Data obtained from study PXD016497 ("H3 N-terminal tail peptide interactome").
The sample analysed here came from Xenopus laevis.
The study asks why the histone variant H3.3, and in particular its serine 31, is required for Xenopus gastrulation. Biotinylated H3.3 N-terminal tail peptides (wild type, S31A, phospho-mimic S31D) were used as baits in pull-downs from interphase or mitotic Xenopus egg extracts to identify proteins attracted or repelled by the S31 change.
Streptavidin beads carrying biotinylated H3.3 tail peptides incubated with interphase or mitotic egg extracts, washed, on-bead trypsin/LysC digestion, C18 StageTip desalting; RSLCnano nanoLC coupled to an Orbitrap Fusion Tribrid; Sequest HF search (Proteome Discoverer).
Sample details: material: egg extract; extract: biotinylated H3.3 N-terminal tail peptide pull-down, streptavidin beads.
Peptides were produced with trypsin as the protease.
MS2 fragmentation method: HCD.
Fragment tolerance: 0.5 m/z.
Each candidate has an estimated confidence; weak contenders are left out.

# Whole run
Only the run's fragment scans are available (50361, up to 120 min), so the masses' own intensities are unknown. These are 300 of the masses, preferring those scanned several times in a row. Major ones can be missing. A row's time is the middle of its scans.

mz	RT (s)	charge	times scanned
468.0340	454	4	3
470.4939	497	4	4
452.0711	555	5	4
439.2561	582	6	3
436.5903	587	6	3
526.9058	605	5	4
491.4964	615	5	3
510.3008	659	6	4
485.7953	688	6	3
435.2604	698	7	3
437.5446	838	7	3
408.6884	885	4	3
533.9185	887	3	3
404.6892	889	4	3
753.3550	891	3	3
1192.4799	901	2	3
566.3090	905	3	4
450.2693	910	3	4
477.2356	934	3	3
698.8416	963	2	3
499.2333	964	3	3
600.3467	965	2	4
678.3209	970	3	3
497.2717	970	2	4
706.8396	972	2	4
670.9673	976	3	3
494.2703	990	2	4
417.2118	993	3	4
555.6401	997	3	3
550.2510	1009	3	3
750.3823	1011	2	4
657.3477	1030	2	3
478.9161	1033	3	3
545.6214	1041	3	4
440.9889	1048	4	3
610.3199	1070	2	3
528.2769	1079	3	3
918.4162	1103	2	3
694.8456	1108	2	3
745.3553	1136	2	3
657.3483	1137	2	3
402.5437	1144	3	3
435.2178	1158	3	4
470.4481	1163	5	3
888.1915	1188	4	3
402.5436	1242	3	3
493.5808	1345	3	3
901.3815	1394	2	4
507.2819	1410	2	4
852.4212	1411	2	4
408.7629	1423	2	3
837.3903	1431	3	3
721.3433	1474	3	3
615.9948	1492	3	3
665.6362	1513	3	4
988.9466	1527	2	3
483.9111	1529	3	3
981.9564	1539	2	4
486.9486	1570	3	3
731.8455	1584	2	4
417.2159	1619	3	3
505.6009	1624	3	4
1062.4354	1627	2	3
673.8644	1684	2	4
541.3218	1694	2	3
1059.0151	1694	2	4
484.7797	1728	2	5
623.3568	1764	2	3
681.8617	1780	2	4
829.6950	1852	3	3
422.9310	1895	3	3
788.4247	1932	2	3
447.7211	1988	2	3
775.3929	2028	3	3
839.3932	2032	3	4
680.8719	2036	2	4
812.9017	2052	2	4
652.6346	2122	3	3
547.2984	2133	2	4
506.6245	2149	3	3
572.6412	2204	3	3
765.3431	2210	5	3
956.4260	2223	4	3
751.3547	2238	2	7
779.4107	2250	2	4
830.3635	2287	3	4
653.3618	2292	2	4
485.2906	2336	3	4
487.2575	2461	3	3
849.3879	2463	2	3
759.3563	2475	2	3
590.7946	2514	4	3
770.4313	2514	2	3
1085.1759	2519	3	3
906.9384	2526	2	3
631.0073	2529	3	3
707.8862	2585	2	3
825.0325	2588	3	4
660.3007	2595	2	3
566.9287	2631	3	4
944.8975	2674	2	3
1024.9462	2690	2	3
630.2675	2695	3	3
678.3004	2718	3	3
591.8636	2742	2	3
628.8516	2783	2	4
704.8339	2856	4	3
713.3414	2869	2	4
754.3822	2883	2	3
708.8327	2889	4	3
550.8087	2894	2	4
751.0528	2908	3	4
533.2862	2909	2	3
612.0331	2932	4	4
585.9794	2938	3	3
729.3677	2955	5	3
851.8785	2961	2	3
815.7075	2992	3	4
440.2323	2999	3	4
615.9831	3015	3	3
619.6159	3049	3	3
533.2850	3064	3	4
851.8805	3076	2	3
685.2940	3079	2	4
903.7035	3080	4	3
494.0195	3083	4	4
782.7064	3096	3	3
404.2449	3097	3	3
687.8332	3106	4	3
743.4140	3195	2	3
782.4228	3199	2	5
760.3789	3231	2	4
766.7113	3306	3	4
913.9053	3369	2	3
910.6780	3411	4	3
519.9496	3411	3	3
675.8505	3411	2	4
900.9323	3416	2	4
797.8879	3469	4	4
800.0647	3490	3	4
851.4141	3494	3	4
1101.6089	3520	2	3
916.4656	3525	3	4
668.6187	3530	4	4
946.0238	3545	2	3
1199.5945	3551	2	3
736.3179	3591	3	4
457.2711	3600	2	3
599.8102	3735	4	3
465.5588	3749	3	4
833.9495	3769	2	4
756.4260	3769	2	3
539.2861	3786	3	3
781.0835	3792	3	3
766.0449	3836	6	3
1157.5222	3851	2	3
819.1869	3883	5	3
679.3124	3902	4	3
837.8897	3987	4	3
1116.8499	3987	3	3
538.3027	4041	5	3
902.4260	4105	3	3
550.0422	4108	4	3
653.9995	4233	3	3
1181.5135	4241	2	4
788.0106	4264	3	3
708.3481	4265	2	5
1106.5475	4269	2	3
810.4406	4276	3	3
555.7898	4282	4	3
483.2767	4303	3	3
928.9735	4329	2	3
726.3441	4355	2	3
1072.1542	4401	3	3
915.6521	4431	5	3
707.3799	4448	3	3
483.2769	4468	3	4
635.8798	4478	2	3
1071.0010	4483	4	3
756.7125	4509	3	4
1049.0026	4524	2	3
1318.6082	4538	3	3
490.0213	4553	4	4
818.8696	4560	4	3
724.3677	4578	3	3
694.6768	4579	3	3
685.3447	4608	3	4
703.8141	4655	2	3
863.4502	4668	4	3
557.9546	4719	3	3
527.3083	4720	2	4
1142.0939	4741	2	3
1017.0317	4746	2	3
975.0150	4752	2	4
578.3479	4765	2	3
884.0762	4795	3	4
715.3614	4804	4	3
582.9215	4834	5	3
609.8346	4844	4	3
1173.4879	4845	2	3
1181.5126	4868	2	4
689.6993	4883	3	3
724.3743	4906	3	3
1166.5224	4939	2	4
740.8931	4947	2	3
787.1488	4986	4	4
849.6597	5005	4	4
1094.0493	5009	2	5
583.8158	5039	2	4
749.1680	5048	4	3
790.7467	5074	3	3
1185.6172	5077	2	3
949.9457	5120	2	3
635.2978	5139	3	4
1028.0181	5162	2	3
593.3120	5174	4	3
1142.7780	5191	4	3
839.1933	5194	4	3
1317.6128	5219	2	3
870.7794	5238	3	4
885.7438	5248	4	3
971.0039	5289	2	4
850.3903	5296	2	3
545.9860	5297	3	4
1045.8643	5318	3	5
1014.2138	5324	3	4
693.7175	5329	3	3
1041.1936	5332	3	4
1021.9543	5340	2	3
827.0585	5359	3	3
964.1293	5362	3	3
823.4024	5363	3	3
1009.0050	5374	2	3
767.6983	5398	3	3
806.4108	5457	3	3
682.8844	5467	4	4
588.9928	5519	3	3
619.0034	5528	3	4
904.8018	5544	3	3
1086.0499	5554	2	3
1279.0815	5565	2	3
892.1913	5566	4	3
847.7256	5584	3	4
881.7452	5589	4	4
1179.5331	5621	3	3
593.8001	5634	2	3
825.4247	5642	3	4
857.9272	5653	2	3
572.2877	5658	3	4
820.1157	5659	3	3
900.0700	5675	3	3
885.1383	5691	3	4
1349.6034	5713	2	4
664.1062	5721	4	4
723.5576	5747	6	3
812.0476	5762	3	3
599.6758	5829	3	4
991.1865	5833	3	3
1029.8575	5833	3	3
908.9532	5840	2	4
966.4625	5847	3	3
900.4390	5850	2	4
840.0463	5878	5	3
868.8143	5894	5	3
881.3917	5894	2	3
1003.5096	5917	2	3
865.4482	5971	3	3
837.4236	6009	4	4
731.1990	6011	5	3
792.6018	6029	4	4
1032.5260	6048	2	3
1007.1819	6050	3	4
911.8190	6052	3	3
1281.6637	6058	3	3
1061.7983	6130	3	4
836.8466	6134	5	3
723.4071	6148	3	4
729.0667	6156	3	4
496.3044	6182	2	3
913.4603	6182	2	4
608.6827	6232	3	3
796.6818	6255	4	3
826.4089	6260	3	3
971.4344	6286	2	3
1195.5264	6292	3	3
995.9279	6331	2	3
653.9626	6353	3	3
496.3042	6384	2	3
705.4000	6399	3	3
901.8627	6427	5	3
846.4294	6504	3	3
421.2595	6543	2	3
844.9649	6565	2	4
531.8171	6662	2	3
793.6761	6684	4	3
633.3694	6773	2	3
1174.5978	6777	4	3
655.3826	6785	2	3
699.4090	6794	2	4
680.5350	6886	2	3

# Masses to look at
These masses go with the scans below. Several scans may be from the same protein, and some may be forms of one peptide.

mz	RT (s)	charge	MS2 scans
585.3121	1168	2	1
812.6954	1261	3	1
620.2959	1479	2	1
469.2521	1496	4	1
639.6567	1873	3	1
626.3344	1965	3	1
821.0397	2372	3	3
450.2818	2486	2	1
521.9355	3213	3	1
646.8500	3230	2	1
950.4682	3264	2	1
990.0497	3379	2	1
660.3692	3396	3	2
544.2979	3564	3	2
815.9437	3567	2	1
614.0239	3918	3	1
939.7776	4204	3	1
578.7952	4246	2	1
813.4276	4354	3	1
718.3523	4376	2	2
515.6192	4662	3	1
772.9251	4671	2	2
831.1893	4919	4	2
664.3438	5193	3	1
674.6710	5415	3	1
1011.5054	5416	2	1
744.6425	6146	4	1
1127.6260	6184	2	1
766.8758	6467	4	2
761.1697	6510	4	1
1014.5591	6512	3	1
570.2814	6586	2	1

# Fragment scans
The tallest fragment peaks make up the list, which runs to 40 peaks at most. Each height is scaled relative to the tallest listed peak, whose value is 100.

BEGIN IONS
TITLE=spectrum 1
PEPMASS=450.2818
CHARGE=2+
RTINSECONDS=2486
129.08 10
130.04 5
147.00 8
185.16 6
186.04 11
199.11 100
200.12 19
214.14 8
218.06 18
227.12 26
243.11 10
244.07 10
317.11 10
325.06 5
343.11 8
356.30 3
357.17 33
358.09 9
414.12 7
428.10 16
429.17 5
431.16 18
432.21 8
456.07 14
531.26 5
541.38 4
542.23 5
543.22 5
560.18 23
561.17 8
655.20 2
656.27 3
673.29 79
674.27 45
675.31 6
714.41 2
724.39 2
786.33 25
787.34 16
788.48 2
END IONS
Best hit: LLLENVAK
Reliability: 0.99
Source protein: acetyl-CoA carboxylase (acaca.S, A0A1L8H7I7)
Matched peaks: 129.08: y1-H2O | 147.00: y1 | 199.11: a2 | 218.06: y2 | 227.12: b2 | 317.11: y3 | 414.12: y4-NH3 | 431.16: y4 | 542.23: y5-H2O | 560.18: y5 | 561.17: y5 13C | 655.20: y6-H2O | 656.27: y6-NH3 | 673.29: y6 | 674.27: y6 13C | 786.33: y7

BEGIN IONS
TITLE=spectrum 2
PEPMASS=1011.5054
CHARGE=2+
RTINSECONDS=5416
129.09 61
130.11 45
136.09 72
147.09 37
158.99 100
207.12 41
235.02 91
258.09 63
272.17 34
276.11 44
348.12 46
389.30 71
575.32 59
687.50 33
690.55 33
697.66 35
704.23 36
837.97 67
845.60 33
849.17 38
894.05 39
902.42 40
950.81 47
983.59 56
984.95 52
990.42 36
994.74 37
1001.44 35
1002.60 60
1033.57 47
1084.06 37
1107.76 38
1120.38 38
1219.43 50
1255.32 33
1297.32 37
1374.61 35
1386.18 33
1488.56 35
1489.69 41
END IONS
Best hit: AYLWDNNKDVVEWLEK
Reliability: 0.99
Source protein: acetyl-CoA carboxylase (acaca.S, A0A1L8H7I7)
Matched peaks: 129.09: y1-H2O | 136.09: immonium Y | 147.09: y1 | 158.99: immonium W | 207.12: a2 | 235.02: b2 | 276.11: y2 | 348.12: b3 | 389.30: y3 | 575.32: y4 | 687.50: y11^2 | 704.23: y5 | 837.97: y13^2 | 902.42: y7 | 1002.60: prec-H2O^2 | 1120.38: b9 | 1219.43: b10 | 1488.56: y12 | 1489.69: y12 13C

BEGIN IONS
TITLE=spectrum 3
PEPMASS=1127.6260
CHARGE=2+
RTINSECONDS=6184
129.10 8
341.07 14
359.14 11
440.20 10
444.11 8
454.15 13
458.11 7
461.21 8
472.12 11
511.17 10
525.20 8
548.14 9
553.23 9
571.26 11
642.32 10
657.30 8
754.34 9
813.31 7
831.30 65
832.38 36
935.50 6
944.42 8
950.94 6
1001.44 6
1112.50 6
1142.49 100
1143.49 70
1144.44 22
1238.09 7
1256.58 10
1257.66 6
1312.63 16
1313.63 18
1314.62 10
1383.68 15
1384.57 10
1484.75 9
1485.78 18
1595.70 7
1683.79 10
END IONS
Best hit: IASSIVAQTAGIPTLPWSGSGLK
Reliability: 0.99
Source protein: acetyl-CoA carboxylase (acaca.S, A0A1L8H7I7)
Matched peaks: 129.10: y1-H2O | 341.07: b4-H2O | 359.14: b4 | 444.11: y5-NH3 or a5 | 454.15: b5-H2O | 461.21: y5 | 472.12: b5 | 548.14: y6 | 553.23: b6-H2O | 571.26: b6 | 642.32: b7 | 657.30: y13^2 | 813.31: y8-H2O | 831.30: y8 | 832.38: y8 13C | 944.42: y9 | 1112.50: b12 | 1142.49: y11 | 1143.49: y11 13C | 1312.63: y13 | 1383.68: y14 | 1384.57: y14 13C | 1484.75: y15 | 1595.70: y16-NH3 | 1683.79: y17

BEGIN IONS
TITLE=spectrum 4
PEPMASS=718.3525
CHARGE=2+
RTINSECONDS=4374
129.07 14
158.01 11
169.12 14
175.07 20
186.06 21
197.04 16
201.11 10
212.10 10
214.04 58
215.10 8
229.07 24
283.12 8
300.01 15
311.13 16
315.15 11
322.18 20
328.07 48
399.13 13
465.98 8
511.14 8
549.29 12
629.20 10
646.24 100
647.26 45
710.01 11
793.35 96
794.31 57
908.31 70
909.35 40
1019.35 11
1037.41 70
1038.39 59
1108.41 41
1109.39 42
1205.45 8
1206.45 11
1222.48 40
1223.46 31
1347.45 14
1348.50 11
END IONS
Best hit: VNNAEDFPNLFR
Reliability: 0.99
Source protein: acetyl-CoA carboxylase (acaca.S, A0A1L8H7I7)
Matched peaks: 158.01: y1-NH3 | 175.07: y1 | 186.06: a2 | 197.04: b2-NH3 | 214.04: b2 | 300.01: a3 | 311.13: b3-NH3 | 322.18: y2 | 328.07: b3 | 399.13: b4 | 511.14: b5-NH3 | 549.29: y4 | 629.20: y5-NH3 | 646.24: y5 | 647.26: y5 13C | 710.01: prec-NH3^2 | 793.35: y6 | 794.31: y6 13C | 908.31: y7 | 909.35: y7 13C | 1019.35: y8-H2O | 1037.41: y8 | 1108.41: y9 | 1205.45: y10-NH3 | 1222.48: y10 | 1223.46: y10 13C

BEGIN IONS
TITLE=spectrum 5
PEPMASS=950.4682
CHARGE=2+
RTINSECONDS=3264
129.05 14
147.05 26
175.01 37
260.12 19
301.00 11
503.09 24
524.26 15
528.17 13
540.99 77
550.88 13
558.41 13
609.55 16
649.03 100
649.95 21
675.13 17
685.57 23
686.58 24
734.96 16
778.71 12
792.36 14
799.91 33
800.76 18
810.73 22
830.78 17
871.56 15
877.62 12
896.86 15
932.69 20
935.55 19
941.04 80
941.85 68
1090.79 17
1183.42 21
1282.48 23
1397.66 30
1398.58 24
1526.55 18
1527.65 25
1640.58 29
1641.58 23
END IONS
Best hit: (-17.03)-QLAEEEGTRSVVDENIK
Reliability: 0.90
Source protein: acetyl-CoA carboxylase (acaca.S, A0A1L8H7I7)
Matched peaks: 129.05: y1-H2O | 147.05: y1 | 260.12: y2 | 503.09: y4 | 609.55: y11^2 | 941.04: prec-H2O^2 | 1183.42: b11 | 1282.48: b12 | 1397.66: b13 | 1398.58: b13 13C | 1526.55: b14 | 1640.58: b15 | 1641.58: b15 13C

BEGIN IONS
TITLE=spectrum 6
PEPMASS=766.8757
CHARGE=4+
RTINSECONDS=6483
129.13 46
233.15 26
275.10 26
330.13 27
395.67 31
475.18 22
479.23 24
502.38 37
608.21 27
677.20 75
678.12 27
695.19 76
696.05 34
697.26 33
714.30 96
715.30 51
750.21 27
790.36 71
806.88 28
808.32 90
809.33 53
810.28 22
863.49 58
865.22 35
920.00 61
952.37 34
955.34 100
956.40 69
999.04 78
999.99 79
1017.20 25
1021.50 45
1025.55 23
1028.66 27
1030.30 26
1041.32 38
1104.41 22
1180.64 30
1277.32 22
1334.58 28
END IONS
Best hit: HNQVESIFLSAIDMYGHQFCIENLQK
Reliability: 0.90
Source protein: acetyl-CoA carboxylase (acaca.S, A0A1L8H7I7)
Matched peaks: 275.10: y2 | 479.23: b4 | 502.38: y4 | 608.21: b5 | 677.20: b6-H2O | 678.12: b6-H2O 13C | 695.19: b6 | 696.05: b6 13C | 808.32: b7 | 809.33: b7 13C | 863.49: y14^2 | 920.00: y15^2 | 955.34: b8 or y16^2 | 999.04: y17^2 | 1104.41: y9-H2O | 1334.58: y23-NH3^2 or y23-H2O^2

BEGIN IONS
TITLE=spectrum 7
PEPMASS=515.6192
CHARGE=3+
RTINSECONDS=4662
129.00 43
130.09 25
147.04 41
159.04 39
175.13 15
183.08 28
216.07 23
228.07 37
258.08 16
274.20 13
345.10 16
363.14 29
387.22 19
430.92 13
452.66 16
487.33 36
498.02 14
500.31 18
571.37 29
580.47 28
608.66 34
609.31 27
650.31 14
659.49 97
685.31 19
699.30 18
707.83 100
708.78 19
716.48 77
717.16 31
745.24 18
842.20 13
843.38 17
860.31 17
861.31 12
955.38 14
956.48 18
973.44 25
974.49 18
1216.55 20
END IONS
Best hit: INTGWLDRLISEK
Reliability: 0.99
Source protein: acetyl-CoA carboxylase (acaca.S, A0A1L8H7I7)
Matched peaks: 129.00: y1-H2O | 147.04: y1 | 159.04: immonium W | 228.07: b2 | 258.08: y2-H2O | 345.10: y3-H2O | 363.14: y3 | 387.22: y9^3 | 430.92: y7^2 | 487.33: y8^2 | 571.37: y9-H2O^2 or y5-H2O | 580.47: y9^2 | 608.66: y10^2 | 650.31: y11-H2O^2 | 659.49: y11^2 | 685.31: b6 | 716.48: y12^2 | 843.38: y7-NH3 | 860.31: y7 | 861.31: y7 13C | 956.48: b8 | 973.44: y8 | 974.49: y8 13C | 1216.55: y10

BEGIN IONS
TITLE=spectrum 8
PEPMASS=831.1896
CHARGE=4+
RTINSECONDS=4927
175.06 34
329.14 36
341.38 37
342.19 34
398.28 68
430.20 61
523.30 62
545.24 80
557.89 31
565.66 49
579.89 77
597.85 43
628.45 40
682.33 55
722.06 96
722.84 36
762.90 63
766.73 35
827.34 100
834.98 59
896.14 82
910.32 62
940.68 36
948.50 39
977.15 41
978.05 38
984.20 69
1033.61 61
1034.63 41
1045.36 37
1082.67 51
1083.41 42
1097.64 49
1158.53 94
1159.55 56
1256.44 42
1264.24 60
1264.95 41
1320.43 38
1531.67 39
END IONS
Best hit: LKEREEFLLPIYHQVAVQFADLHDTPGR
Reliability: 0.50
Alternative assignments: LKEREEFLIPIYHQVAVQFADLHDTPGR 0.50
Source protein: acetyl-CoA carboxylase (acaca.S, A0A1L8H7I7)
Matched peaks for the first candidate: 175.06: y1 | 329.14: y3 | 398.28: y7^2 | 430.20: y4 | 523.30: b8^2 | 545.24: y5 | 579.89: b9^2 | 597.85: y16^3 | 628.45: b10^2 | 682.33: y6 | 722.06: y19^3 | 827.34: y15^2 | 834.98: b13^2 | 896.14: y16^2 | 910.32: y8 | 948.50: b15^2 | 984.20: b16^2 | 1033.61: b17^2 | 1045.36: b8 | 1082.67: y19^2 | 1097.64: b18^2 | 1158.53: b9 | 1159.55: b9 13C | 1256.44: y11 | 1264.24: b21^2 | 1531.67: b12

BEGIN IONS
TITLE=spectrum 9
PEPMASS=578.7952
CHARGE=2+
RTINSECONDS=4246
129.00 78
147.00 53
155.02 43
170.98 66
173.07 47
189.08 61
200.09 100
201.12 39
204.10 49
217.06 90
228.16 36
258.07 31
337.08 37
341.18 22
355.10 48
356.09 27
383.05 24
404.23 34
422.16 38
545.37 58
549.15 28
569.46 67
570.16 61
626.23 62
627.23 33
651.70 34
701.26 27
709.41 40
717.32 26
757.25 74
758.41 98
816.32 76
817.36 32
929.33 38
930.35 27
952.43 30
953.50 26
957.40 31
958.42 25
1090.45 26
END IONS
Best hit: QASIMGFFQK
Reliability: 0.99
Source protein: DNA polymerase delta subunit 3 (XELAEV_18014108mg, A0A974DRV8)
Matched peaks: 129.00: y1-H2O | 147.00: y1 | 200.09: b2 | 383.05: b4-NH3 | 404.23: y3-H2O | 422.16: y3 | 569.46: prec-H2O^2 | 626.23: y5 | 627.23: y5 13C | 717.32: b7-H2O | 757.25: y6 | 957.40: y8

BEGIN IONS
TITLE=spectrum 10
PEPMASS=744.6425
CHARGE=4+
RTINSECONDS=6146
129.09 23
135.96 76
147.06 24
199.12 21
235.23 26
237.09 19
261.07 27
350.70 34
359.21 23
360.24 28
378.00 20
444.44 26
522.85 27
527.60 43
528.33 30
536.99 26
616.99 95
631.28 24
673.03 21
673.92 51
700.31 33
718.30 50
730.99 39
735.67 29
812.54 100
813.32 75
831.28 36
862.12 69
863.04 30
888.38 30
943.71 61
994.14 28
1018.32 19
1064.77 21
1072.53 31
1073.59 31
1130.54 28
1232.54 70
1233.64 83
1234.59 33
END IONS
Best hit: RFQAQSLGTTYVYDIPEMFRQALIK
Reliability: 0.99
Source protein: acetyl-CoA carboxylase (acaca.S, A0A1L8H7I7)
Matched peaks: 129.09: a1 or y1-H2O | 135.96: immonium Y | 147.06: y1 | 444.44: y4 or b8^2 | 616.99: y10^2 | 631.28: b5 | 700.31: b6-H2O | 718.30: b6 | 730.99: y12^2 | 812.54: y13^2 | 831.28: b7 | 862.12: y14^2 | 888.38: b8 | 943.71: y15^2 | 994.14: y16^2 | 1232.54: y10

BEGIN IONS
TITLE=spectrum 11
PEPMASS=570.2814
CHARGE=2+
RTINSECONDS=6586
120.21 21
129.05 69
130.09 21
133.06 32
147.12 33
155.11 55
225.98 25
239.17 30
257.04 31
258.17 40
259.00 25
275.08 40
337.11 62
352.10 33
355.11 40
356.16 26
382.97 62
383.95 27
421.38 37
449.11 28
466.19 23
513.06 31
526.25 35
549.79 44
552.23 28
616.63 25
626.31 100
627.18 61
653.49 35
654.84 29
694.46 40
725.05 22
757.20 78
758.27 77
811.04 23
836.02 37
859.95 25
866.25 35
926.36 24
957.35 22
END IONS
Relative to scan 9, the neutral mass is about 17.03 Da lighter. Shared peaks include that scan's y1, y5, y6 and y8.
Best hit: (-17.03)-QASIMGFFQK
Reliability: 0.99
Source protein: DNA polymerase delta subunit 3 (XELAEV_18014108mg, A0A974DRV8)
Matched peaks: 120.21: immonium F | 129.05: y1-H2O | 147.12: y1 | 155.11: a2 | 257.04: y2-H2O | 275.08: y2 | 382.97: b4 | 552.23: y4-NH3 | 626.31: y5 | 757.20: y6 | 957.35: y8

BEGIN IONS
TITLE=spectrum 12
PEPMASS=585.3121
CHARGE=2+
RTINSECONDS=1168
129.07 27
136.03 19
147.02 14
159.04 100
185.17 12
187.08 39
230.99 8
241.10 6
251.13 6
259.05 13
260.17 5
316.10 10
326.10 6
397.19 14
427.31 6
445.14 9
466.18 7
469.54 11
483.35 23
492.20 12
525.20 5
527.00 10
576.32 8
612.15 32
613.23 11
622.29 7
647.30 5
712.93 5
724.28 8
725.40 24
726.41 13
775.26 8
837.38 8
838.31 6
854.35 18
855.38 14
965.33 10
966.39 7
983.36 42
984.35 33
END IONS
Best hit: SVEEISQHLK
Reliability: 0.99
Source protein: DNA polymerase delta subunit 3 (XELAEV_18014108mg, A0A974DRV8)
Matched peaks: 129.07: y1-H2O | 147.02: y1 | 159.04: a2 | 187.08: b2 | 260.17: y2 | 316.10: b3 | 397.19: y3 | 445.14: b4 | 483.35: y8-H2O^2 | 492.20: y8^2 | 525.20: y4 | 576.32: prec-H2O^2 | 612.15: y5 | 613.23: y5 13C | 725.40: y6 | 726.41: y6 13C | 837.38: y7-NH3 | 838.31: y7-NH3 13C | 854.35: y7 | 983.36: y8 | 984.35: y8 13C

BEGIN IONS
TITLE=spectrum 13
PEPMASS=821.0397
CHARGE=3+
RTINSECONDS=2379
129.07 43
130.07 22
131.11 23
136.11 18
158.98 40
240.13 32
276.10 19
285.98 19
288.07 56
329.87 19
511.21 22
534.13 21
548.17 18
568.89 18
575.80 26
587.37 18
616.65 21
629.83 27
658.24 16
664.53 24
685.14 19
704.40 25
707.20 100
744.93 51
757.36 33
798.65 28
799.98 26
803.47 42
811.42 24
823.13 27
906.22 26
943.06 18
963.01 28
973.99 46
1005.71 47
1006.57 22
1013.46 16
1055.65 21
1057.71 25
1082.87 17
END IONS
Best hit: no reliable match

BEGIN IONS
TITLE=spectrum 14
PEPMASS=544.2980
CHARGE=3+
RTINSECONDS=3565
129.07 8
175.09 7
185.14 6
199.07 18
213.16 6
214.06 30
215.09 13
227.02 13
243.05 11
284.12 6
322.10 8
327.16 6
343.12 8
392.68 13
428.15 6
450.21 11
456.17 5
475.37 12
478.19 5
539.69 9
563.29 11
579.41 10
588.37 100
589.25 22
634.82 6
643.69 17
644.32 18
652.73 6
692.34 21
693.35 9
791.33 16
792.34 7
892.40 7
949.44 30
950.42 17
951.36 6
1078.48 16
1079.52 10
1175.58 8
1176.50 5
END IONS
Best hit: GGVLEPEGTVEIKFR
Reliability: 0.99
Source protein: acetyl-CoA carboxylase (acaca.S, A0A1L8H7I7)
Matched peaks: 175.09: y1 | 214.06: b3 | 322.10: y2 | 327.16: b4 | 392.68: y10^3 | 428.15: a5 | 450.21: y3 | 456.17: b5 | 475.37: y8^2 | 539.69: y9^2 | 563.29: y4 | 579.41: y10-H2O^2 | 588.37: y10^2 | 643.69: y11-H2O^2 | 652.73: y11^2 | 692.34: y5 | 693.35: y5 13C | 791.33: y6 | 792.34: y6 13C | 892.40: y7 | 949.44: y8 | 950.42: y8 13C | 1078.48: y9 | 1079.52: y9 13C | 1175.58: y10 | 1176.50: y10 13C

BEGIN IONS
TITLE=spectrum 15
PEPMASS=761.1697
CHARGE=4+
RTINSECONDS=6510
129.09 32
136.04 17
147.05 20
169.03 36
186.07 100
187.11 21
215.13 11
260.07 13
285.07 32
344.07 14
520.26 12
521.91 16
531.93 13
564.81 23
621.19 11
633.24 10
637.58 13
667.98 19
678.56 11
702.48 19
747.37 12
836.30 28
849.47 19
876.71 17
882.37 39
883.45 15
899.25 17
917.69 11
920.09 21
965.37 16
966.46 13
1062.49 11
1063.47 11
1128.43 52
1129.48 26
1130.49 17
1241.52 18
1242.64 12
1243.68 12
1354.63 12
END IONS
Best hit: GQVLPAHTLLNTVDVELIYEGEKYVLK
Reliability: 0.99
Source protein: acetyl-CoA carboxylase (acaca.S, A0A1L8H7I7)
Matched peaks: 129.09: y1-H2O | 136.04: immonium Y | 147.05: y1 | 186.07: b2 | 260.07: y2 | 285.07: b3 | 564.81: y9^2 | 621.19: y10^2 | 633.24: y5-NH3 or y16^3 | 836.30: y7 | 849.47: y14^2 | 882.37: y23^3 | 899.25: y15^2 or b9-H2O | 920.09: y24^3 | 965.37: y8 | 966.46: y8 13C | 1128.43: y9 | 1129.48: y9 13C | 1241.52: y10 | 1242.64: y10 13C | 1354.63: y11

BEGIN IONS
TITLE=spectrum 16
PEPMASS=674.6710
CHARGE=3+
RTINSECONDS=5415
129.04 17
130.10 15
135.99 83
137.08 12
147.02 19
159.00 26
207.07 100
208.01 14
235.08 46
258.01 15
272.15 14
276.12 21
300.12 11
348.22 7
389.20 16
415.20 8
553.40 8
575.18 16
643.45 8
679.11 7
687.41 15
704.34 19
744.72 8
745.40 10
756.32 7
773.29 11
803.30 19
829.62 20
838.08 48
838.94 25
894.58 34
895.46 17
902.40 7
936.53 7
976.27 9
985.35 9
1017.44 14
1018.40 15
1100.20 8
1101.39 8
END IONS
The same neutral mass as scan 2, at another charge and at about the same time. Recurring here: that scan's y1, y2, y3, y4, y5, y7, y11^2 and y13^2.
Best hit: AYLWDNNKDVVEWLEK
Reliability: 0.99
Source protein: acetyl-CoA carboxylase (acaca.S, A0A1L8H7I7)
Matched peaks: 129.04: y1-H2O | 135.99: immonium Y | 147.02: y1 | 159.00: immonium W | 207.07: a2 | 235.08: b2 | 258.01: y2-H2O | 276.12: y2 | 348.22: b3 | 389.20: y3 | 575.18: y4 | 687.41: y11^2 | 704.34: y5 | 744.72: y12^2 | 803.30: y6 | 838.08: y13^2 | 894.58: y14^2 | 902.40: y7 | 976.27: y15^2 | 1017.44: y8

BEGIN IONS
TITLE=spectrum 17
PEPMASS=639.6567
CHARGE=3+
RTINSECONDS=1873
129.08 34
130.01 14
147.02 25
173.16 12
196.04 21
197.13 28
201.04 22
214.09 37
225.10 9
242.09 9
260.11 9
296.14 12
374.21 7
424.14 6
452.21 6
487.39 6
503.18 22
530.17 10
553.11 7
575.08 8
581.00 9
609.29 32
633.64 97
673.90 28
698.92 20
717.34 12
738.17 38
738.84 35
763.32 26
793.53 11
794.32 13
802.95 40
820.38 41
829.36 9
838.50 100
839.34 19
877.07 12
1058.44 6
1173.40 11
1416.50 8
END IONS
Relative to scan 5, this peptide measures about 17.03 Da heavier. Recurring here: scan 5's y1, y2, y4 and y11^2.
Best hit: QLAEEEGTRSVVDENIK
Reliability: 0.99
Source protein: acetyl-CoA carboxylase (acaca.S, A0A1L8H7I7)
Matched peaks: 129.08: y1-H2O | 147.02: y1 | 214.09: a2 | 225.10: b2-NH3 | 242.09: b2 | 260.11: y2 | 296.14: b3-NH3 | 374.21: y3 | 424.14: b4-H2O | 452.21: y8^2 | 503.18: y4 | 530.17: y9^2 | 553.11: b5-H2O | 581.00: y10^2 | 609.29: y11^2 | 633.64: prec-H2O^3 | 673.90: y12^2 | 698.92: b13-H2O^2 | 717.34: y6 | 738.17: y13^2 | 763.32: b14-H2O^2 | 794.32: y14-NH3^2 or y14-H2O^2 | 802.95: y14^2 | 820.38: b15-H2O^2 | 829.36: b15^2 or y15-H2O^2 | 838.50: y15^2 | 877.07: b16-H2O^2

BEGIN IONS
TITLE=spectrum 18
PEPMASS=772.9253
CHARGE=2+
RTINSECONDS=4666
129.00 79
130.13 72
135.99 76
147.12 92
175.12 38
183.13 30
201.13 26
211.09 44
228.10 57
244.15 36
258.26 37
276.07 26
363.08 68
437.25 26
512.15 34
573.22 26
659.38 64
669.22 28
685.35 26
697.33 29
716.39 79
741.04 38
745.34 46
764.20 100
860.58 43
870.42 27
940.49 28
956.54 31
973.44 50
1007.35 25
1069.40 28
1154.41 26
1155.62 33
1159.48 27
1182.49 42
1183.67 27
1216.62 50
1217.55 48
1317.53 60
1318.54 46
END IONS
Same neutral mass as scan 7, at another charge and at about the same time. The peaks in common include that scan's b8, y1, y3, y7, y8, y10, y11^2 and y12^2.
Best hit: INTGWLDRLISEK
Reliability: 0.99
Source protein: acetyl-CoA carboxylase (acaca.S, A0A1L8H7I7)
Matched peaks: 129.00: y1-H2O | 147.12: y1 | 211.09: b2-NH3 | 228.10: b2 | 276.07: y2 | 363.08: y3 | 659.38: y11^2 | 685.35: b6 | 716.39: y12^2 | 745.34: y6 | 764.20: prec-H2O^2 | 860.58: y7 | 956.54: b8 | 973.44: y8 | 1069.40: b9 | 1159.48: y9 | 1182.49: b10 | 1183.67: b10 13C | 1216.62: y10 | 1317.53: y11 | 1318.54: y11 13C

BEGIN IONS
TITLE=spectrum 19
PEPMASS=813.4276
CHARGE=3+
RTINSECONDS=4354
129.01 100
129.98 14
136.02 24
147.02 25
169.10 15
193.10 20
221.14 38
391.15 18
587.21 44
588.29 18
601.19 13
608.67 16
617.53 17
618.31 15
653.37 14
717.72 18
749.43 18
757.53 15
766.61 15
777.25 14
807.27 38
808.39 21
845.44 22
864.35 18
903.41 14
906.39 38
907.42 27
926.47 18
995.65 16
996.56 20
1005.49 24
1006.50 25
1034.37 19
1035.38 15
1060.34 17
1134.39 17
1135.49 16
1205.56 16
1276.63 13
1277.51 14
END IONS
Best hit: GYVKDADDGLKAAEVVGYPVMIK
Reliability: 0.99
Source protein: acetyl-CoA carboxylase (acaca.S, A0A1L8H7I7)
Matched peaks: 129.01: y1-H2O | 136.02: immonium Y | 147.02: y1 | 193.10: a2 | 221.14: b2 | 391.15: y3 | 587.21: y5 | 588.29: y5 13C | 608.67: b12-NH3^2 or b12-H2O^2 | 617.53: b12^2 | 717.72: b14^2 | 749.43: b7 | 766.61: b15^2 | 807.27: y7 | 808.39: y7 13C | 864.35: b8 | 903.41: y17^2 or b9-H2O | 906.39: y8 | 907.42: y8 13C | 926.47: b18^2 | 1005.49: y9 | 1034.37: b10 | 1035.38: b10 13C | 1060.34: y20^2 | 1134.39: y10 | 1205.56: y11 | 1276.63: y12

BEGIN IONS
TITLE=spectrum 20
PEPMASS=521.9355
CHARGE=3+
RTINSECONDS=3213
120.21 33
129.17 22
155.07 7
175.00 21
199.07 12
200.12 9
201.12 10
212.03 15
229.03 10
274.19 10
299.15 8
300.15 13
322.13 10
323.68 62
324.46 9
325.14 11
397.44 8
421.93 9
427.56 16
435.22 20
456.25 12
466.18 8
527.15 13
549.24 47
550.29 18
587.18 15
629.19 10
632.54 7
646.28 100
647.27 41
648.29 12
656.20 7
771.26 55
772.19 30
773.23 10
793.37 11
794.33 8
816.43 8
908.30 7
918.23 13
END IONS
Relative to scan 4, this peptide measures about 128.09 Da heavier. Shared peaks include that scan's y1, y2, y4, y5, y6 and y7. Shifted by that mass: that scan's b3 to 456.25 (b4 here), b4 to 527.15 (b5 here).
Best hit: KVNNAEDFPNLFR
Reliability: 0.99
Source protein: acetyl-CoA carboxylase (acaca.S, A0A1L8H7I7)
Matched peaks: 120.21: immonium F | 175.00: y1 | 229.03: b4^2 | 322.13: y2 | 323.68: y5^2 | 325.14: b3-NH3 | 397.44: y6^2 | 435.22: y3 | 456.25: b4 | 527.15: b5 | 549.24: y4 | 550.29: y4 13C | 629.19: y5-NH3 | 646.28: y5 | 647.27: y5 13C | 656.20: b6 | 771.26: b7 | 772.19: b7 13C | 793.37: y6 | 908.30: y7 | 918.23: b8

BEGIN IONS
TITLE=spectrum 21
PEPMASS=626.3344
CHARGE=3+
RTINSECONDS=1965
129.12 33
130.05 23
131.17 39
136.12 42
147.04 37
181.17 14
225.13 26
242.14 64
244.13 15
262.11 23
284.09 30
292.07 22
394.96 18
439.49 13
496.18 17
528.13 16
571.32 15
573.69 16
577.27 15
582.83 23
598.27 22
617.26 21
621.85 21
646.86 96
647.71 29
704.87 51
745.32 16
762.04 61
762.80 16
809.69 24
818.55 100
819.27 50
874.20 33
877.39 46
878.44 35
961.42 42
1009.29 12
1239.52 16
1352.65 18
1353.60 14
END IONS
Best hit: LQLDDPSRVQQAELHK
Reliability: 0.99
Source protein: acetyl-CoA carboxylase (acaca.S, A0A1L8H7I7)
Matched peaks: 129.12: y1-H2O | 147.04: y1 | 225.13: b2-NH3 | 242.14: b2 | 284.09: y2 | 577.27: b10^2 | 598.27: y10^2 | 646.86: y11^2 | 704.87: y12^2 | 762.04: y13^2 | 818.55: y14^2

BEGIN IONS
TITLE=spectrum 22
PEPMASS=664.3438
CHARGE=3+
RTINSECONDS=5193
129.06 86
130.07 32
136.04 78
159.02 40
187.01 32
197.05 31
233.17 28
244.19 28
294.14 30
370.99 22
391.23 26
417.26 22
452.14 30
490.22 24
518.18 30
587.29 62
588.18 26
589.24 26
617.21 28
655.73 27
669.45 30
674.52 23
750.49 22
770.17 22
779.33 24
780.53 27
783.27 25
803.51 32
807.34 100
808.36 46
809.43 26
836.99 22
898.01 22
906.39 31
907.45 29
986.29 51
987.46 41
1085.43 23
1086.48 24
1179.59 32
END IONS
Against scan 19, the neutral mass is about 447.25 Da lighter. The peaks in common include scan 19's y3, y5, y7 and y8.
Best hit: DADDGLKAAEVVGYPVMIK
Reliability: 0.99
Source protein: acetyl-CoA carboxylase (acaca.S, A0A1L8H7I7)
Matched peaks: 129.06: y1-H2O | 136.04: immonium Y | 159.02: a2 | 187.01: b2 | 294.14: y5^2 or b6^2 | 391.23: y3 | 490.22: y4 | 587.29: y5 | 588.18: y5 13C | 750.49: y6 or y14-H2O^2 | 779.33: y15-NH3^2 or y15-H2O^2 | 807.34: y7 | 808.36: y7 13C | 906.39: y8 | 986.29: b10 | 987.46: b10 13C | 1085.43: b11

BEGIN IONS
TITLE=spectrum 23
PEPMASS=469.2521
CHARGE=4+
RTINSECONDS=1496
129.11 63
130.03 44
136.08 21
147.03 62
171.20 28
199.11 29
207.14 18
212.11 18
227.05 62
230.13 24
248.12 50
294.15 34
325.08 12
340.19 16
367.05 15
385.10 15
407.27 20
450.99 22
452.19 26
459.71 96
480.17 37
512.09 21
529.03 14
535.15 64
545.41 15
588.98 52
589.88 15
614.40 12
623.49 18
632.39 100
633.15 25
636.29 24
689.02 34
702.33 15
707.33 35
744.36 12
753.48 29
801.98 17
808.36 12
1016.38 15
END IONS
Best hit: LGTPEISSADRKELETK
Reliability: 0.99
Source protein: acetyl-CoA carboxylase (acaca.S, A0A1L8H7I7)
Matched peaks: 129.11: y1-H2O | 147.03: y1 | 171.20: b2 | 230.13: y2-H2O | 248.12: y2 | 340.19: y8^3 | 452.19: y7^2 | 459.71: y12^3 | 480.17: b5-H2O | 535.15: y14^3 | 545.41: y9^2 | 588.98: y10^2 | 623.49: y11-H2O^2 | 632.39: y11^2 | 689.02: y12^2 | 744.36: y13-H2O^2 | 753.48: y13^2 | 801.98: y14^2

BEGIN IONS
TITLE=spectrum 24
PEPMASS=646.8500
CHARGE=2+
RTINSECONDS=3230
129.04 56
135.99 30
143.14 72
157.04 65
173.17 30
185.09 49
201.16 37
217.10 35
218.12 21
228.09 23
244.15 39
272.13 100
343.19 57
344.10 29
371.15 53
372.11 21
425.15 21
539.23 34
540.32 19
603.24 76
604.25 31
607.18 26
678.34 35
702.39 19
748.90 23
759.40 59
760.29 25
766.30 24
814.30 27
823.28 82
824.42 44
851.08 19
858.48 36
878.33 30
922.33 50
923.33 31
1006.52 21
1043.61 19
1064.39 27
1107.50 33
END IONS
Best hit: AAEVVGYPVM(+15.99)IK
Reliability: 0.99
Source protein: acetyl-CoA carboxylase (acaca.S, A0A1L8H7I7)
Matched peaks: 129.04: y1-H2O | 135.99: immonium Y | 143.14: b2 | 244.15: a3 | 272.13: b3 | 371.15: b4 | 603.24: y5 | 604.25: y5 13C | 766.30: y6 | 823.28: y7 | 824.42: y7 13C | 922.33: y8 | 923.33: y8 13C

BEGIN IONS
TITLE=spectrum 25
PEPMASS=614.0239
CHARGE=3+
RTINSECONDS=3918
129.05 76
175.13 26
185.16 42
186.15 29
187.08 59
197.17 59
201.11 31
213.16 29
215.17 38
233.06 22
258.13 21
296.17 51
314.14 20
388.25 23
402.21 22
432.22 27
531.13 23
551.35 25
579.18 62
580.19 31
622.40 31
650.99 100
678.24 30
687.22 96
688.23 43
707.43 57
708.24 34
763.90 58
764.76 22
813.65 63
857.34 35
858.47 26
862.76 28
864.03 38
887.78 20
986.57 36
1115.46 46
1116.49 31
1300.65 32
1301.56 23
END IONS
Best hit: ITVIIGKEEGLGVENLR
Reliability: 0.99
Source protein: a variant or close relative of acetyl-CoA carboxylase (acaca.S, A0A1L8H7I7)
Matched peaks: 175.13: y1 | 187.08: a2 | 215.17: b2 | 296.17: b3-H2O | 314.14: b3 | 402.21: y3 | 531.13: y4 | 622.40: y11^2 | 650.99: y12^2 | 687.22: y6 | 688.23: y6 13C | 707.43: y13^2 | 763.90: y14^2 | 813.65: y15^2 | 857.34: y8 | 864.03: y16^2 | 986.57: y9 | 1115.46: y10 | 1116.49: y10 13C | 1300.65: y12 | 1301.56: y12 13C

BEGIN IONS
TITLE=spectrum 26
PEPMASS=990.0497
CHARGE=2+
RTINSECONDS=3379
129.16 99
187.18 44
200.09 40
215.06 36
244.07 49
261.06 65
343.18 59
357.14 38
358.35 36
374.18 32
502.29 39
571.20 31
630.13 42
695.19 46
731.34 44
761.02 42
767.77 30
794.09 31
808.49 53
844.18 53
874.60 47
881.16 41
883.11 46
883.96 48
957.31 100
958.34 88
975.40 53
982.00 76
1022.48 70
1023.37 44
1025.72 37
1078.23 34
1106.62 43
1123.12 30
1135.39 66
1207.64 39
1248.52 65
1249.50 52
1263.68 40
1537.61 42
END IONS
Best hit: TIQVENSHIILTGAGALNK
Reliability: 0.99
Source protein: acetyl-CoA carboxylase (acaca.S, A0A1L8H7I7)
Matched peaks: 215.06: b2 | 261.06: y2 | 343.18: b3 | 374.18: y3 | 502.29: y5 | 571.20: b5 | 630.13: y7 | 731.34: y8 | 767.77: b15^2 | 844.18: y9 | 883.11: y17^2 | 957.31: y10 | 1022.48: b9 | 1023.37: b9 13C | 1135.39: b10 | 1207.64: y12 | 1248.52: b11 | 1249.50: b11 13C | 1537.61: y15

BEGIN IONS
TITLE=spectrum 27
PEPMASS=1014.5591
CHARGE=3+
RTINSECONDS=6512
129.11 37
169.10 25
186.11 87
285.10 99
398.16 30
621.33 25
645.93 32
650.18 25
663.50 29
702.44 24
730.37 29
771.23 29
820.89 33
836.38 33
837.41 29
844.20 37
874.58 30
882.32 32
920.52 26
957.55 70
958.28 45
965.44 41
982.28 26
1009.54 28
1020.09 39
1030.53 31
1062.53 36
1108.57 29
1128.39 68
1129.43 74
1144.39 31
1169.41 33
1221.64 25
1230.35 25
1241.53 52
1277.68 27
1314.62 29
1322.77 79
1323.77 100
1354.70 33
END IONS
Same neutral mass as scan 15, in a different charge state and at about the same time. The peaks in common include scan 15's b3, y7, y8, y9, y10, y10^2, y11 and y23^3.
Best hit: GQVLPAHTLLNTVDVELIYEGEKYVLK
Reliability: 0.90
Source protein: acetyl-CoA carboxylase (acaca.S, A0A1L8H7I7)
Matched peaks: 129.11: y1-H2O | 186.11: b2 | 285.10: b3 | 398.16: b4 | 621.33: y10^2 | 650.18: y5 | 730.37: b14^2 | 771.23: b15-H2O^2 or b15-NH3^2 | 836.38: y7 | 844.20: b16^2 | 882.32: y23^3 | 957.55: b18^2 | 965.44: y8 | 1030.53: b10 | 1128.39: y9 | 1241.53: y10 | 1322.77: y23^2 | 1354.70: y11

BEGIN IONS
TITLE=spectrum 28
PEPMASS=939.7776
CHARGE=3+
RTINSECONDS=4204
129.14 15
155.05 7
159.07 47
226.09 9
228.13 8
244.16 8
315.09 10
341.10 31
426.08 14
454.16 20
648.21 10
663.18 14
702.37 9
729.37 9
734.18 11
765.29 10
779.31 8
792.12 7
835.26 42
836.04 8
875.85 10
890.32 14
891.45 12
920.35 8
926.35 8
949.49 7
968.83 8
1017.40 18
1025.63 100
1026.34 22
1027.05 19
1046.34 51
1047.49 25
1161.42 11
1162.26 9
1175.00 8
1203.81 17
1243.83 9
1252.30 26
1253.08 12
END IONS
Best hit: AGWPGADIPNASYDLKDPSQAPNYNR
Reliability: 0.90
Source protein: BAG domain-containing protein (XELAEV_18018876mg, A0A974DDW3)
Matched peaks: 129.14: b2 | 159.07: immonium W | 315.09: b3 | 663.18: y5 | 734.18: y6 | 765.29: b15^2 | 835.26: y23^3 | 920.35: y16^2 | 949.49: y8 | 1025.63: y18^2 | 1046.34: y9 | 1047.49: y9 13C | 1161.42: y10 | 1162.26: y10 13C | 1203.81: y22^2 | 1252.30: y23^2

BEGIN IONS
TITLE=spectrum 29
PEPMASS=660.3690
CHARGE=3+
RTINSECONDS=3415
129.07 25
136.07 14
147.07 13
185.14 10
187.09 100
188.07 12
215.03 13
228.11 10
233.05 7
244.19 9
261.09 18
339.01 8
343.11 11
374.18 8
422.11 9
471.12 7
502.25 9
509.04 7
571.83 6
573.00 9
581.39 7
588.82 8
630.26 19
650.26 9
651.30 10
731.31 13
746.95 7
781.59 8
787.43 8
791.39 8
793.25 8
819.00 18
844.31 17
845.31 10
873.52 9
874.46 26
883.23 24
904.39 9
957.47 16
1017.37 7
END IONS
Same neutral mass as scan 26, in a different charge state. The peaks in common include scan 26's y2, y3, y5, y7, y8, y9, y10 and y17^2.
Best hit: TIQVENSHIILTGAGALNK
Reliability: 0.99
Source protein: acetyl-CoA carboxylase (acaca.S, A0A1L8H7I7)
Matched peaks: 129.07: y1-H2O | 147.07: y1 | 187.09: a2 | 215.03: b2 | 261.09: y2 | 343.11: b3 | 374.18: y3 | 502.25: y5 | 630.26: y7 | 731.31: y8 | 819.00: y16^2 | 844.31: y9 | 845.31: y9 13C | 883.23: y17^2 | 957.47: y10

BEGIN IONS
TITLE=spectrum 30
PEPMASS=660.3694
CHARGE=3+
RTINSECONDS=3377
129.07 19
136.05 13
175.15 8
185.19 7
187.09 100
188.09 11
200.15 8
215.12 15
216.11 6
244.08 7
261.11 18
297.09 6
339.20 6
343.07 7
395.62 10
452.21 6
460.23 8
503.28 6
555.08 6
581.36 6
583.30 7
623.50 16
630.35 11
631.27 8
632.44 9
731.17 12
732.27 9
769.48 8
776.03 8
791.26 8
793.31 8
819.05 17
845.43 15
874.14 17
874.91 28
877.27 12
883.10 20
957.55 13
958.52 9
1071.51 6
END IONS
The same precursor as scan 29. Shared peaks include scan 29's b2, y2, y7, y10, y16^2 and y17^2.
Best hit: TIQVENSHIILTGAGALNK
Reliability: 0.90
Source protein: acetyl-CoA carboxylase (acaca.S, A0A1L8H7I7)
Matched peaks: 129.07: y1-H2O | 187.09: a2 | 215.12: b2 | 244.08: y2-NH3 | 261.11: y2 | 630.35: y7 | 769.48: y15^2 | 819.05: y16^2 | 874.14: y17-H2O^2 | 883.10: y17^2 | 957.55: y10 | 958.52: y10 13C

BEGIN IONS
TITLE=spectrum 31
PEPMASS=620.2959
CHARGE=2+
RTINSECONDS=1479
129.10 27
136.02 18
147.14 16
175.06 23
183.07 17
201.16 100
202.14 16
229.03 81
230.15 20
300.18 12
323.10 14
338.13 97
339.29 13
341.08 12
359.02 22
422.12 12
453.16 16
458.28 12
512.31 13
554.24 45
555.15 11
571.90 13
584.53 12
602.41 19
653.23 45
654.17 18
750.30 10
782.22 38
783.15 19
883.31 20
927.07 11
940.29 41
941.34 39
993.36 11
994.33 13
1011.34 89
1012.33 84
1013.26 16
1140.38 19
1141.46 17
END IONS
Best hit: VEAGTEVTDYR
Reliability: 0.99
Source protein: acetyl-CoA carboxylase (acaca.S, A0A1L8H7I7)
Matched peaks: 136.02: immonium Y | 175.06: y1 | 201.16: a2 | 229.03: b2 | 300.18: b3 | 338.13: y2 | 453.16: y3 | 458.28: b5 | 554.24: y4 | 555.15: y4 13C | 653.23: y5 | 654.17: y5 13C | 782.22: y6 | 783.15: y6 13C | 883.31: y7 | 940.29: y8 | 993.36: y9-H2O | 994.33: y9-NH3 | 1011.34: y9 | 1140.38: y10 | 1141.46: y10 13C

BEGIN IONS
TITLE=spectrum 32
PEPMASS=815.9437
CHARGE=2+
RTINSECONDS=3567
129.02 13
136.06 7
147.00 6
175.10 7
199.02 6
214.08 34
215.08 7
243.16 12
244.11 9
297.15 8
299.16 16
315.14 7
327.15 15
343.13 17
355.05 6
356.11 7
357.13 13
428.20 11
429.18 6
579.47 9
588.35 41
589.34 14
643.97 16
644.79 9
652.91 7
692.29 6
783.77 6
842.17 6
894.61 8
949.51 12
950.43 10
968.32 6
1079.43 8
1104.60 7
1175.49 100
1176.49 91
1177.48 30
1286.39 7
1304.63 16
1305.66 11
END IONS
Same neutral mass as scan 14, in a different charge state and at about the same time. Shared peaks include that scan's b3, b4, y1, y5, y8, y10, y10^2 and y11^2.
Best hit: GGVLEPEGTVEIKFR
Reliability: 0.90
Source protein: acetyl-CoA carboxylase (acaca.S, A0A1L8H7I7)
Matched peaks: 175.10: y1 | 214.08: b3 | 299.16: a4 | 327.15: b4 | 428.20: a5 | 579.47: y10-H2O^2 | 588.35: y10^2 | 643.97: y11-H2O^2 | 652.91: y11^2 | 692.29: y5 | 949.51: y8 | 1175.49: y10 | 1176.49: y10 13C | 1304.63: y11 | 1305.66: y11 13C

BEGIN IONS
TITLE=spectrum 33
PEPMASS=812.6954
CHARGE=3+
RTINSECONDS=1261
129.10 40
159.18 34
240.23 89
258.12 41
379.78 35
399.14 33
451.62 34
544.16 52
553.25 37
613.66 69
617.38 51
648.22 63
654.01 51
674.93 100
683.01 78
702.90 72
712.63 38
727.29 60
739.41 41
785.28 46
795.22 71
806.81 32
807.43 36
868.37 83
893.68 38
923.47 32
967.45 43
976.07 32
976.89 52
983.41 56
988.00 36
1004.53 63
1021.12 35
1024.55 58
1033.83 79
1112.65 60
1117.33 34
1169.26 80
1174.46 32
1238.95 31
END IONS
Best hit: VSALNSVHC(+47.98)EHVEDEGESRYK
Reliability: 0.80
Source protein: acetyl-CoA carboxylase (acaca.S, A0A1L8H7I7), if the peptide is right
Matched peaks: 129.10: y1-H2O | 159.18: a2 | 258.12: b3 | 553.25: y4 | 613.66: b11^2 | 674.93: y11^2 | 727.29: b13^2 or y18^3 | 739.41: y6 or y12^2 | 785.28: b14^2 | 806.81: prec-H2O^3 | 868.37: y7 | 976.89: y16^2 or b18-H2O^2 | 983.41: y8 | 1033.83: y17^2 | 1112.65: y9 | 1169.26: y20^2

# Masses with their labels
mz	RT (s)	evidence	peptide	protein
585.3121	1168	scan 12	SVEEISQHLK	DNA polymerase delta subunit 3 (A0A974DRV8)
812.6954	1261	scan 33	VSALNSVHC(+47.98)EHVEDEGESRYK (uncertain)	acaca.S, if the peptide is right
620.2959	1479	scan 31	VEAGTEVTDYR	acaca.S
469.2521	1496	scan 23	LGTPEISSADRKELETK	acaca.S
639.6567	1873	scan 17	QLAEEEGTRSVVDENIK	acaca.S
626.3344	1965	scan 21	LQLDDPSRVQQAELHK	acaca.S
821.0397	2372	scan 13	no label	-
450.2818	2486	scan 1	LLLENVAK	acaca.S
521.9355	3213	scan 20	KVNNAEDFPNLFR	acaca.S
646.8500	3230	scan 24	AAEVVGYPVM(+15.99)IK	acaca.S
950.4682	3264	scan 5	(-17.03)-QLAEEEGTRSVVDENIK	acaca.S
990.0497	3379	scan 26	TIQVENSHIILTGAGALNK	acaca.S
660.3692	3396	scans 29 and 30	TIQVENSHIILTGAGALNK	acaca.S
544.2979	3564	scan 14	GGVLEPEGTVEIKFR	acaca.S
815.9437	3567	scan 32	GGVLEPEGTVEIKFR	acaca.S
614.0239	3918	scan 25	ITVIIGKEEGLGVENLR	a variant or close relative of acaca.S
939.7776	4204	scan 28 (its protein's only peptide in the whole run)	AGWPGADIPNASYDLKDPSQAPNYNR	BAG domain-containing protein (A0A974DDW3) (rests on one peptide)
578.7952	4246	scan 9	QASIMGFFQK	DNA polymerase delta subunit 3 (A0A974DRV8)
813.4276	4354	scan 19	GYVKDADDGLKAAEVVGYPVMIK	acaca.S
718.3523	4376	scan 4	VNNAEDFPNLFR	acaca.S
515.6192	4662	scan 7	INTGWLDRLISEK	acaca.S
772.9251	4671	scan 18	INTGWLDRLISEK	acaca.S
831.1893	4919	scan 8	LKEREEFLLPIYHQVAVQFADLHDTPGR (I or L uncertain)	acaca.S
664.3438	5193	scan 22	DADDGLKAAEVVGYPVMIK	acaca.S
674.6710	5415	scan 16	AYLWDNNKDVVEWLEK	acaca.S
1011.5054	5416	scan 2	AYLWDNNKDVVEWLEK	acaca.S
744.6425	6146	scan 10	RFQAQSLGTTYVYDIPEMFRQALIK	acaca.S
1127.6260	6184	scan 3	IASSIVAQTAGIPTLPWSGSGLK	acaca.S
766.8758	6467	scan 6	HNQVESIFLSAIDMYGHQFCIENLQK	acaca.S
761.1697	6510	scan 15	GQVLPAHTLLNTVDVELIYEGEKYVLK	acaca.S
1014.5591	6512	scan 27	GQVLPAHTLLNTVDVELIYEGEKYVLK	acaca.S
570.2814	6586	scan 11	(-17.03)-QASIMGFFQK	DNA polymerase delta subunit 3 (A0A974DRV8)

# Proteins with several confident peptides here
- Scans 1, 2, 3, 4, 5, 6, 7, 8, 10, 14, 15, 16, 17, 18, 19, 20, 21, 22, 23, 24, 25, 26, 27, 29, 30, 31 and 32: 20 peptides of acetyl-CoA carboxylase (acaca.S, A0A1L8H7I7) or of its close relatives. Scan 33 may belong here too.
- Scans 9, 11 and 12: 2 peptides of DNA polymerase delta subunit 3 (XELAEV_18014108mg, A0A974DRV8). These scans cover residues 468-477 and 769-778 of its 779 residues.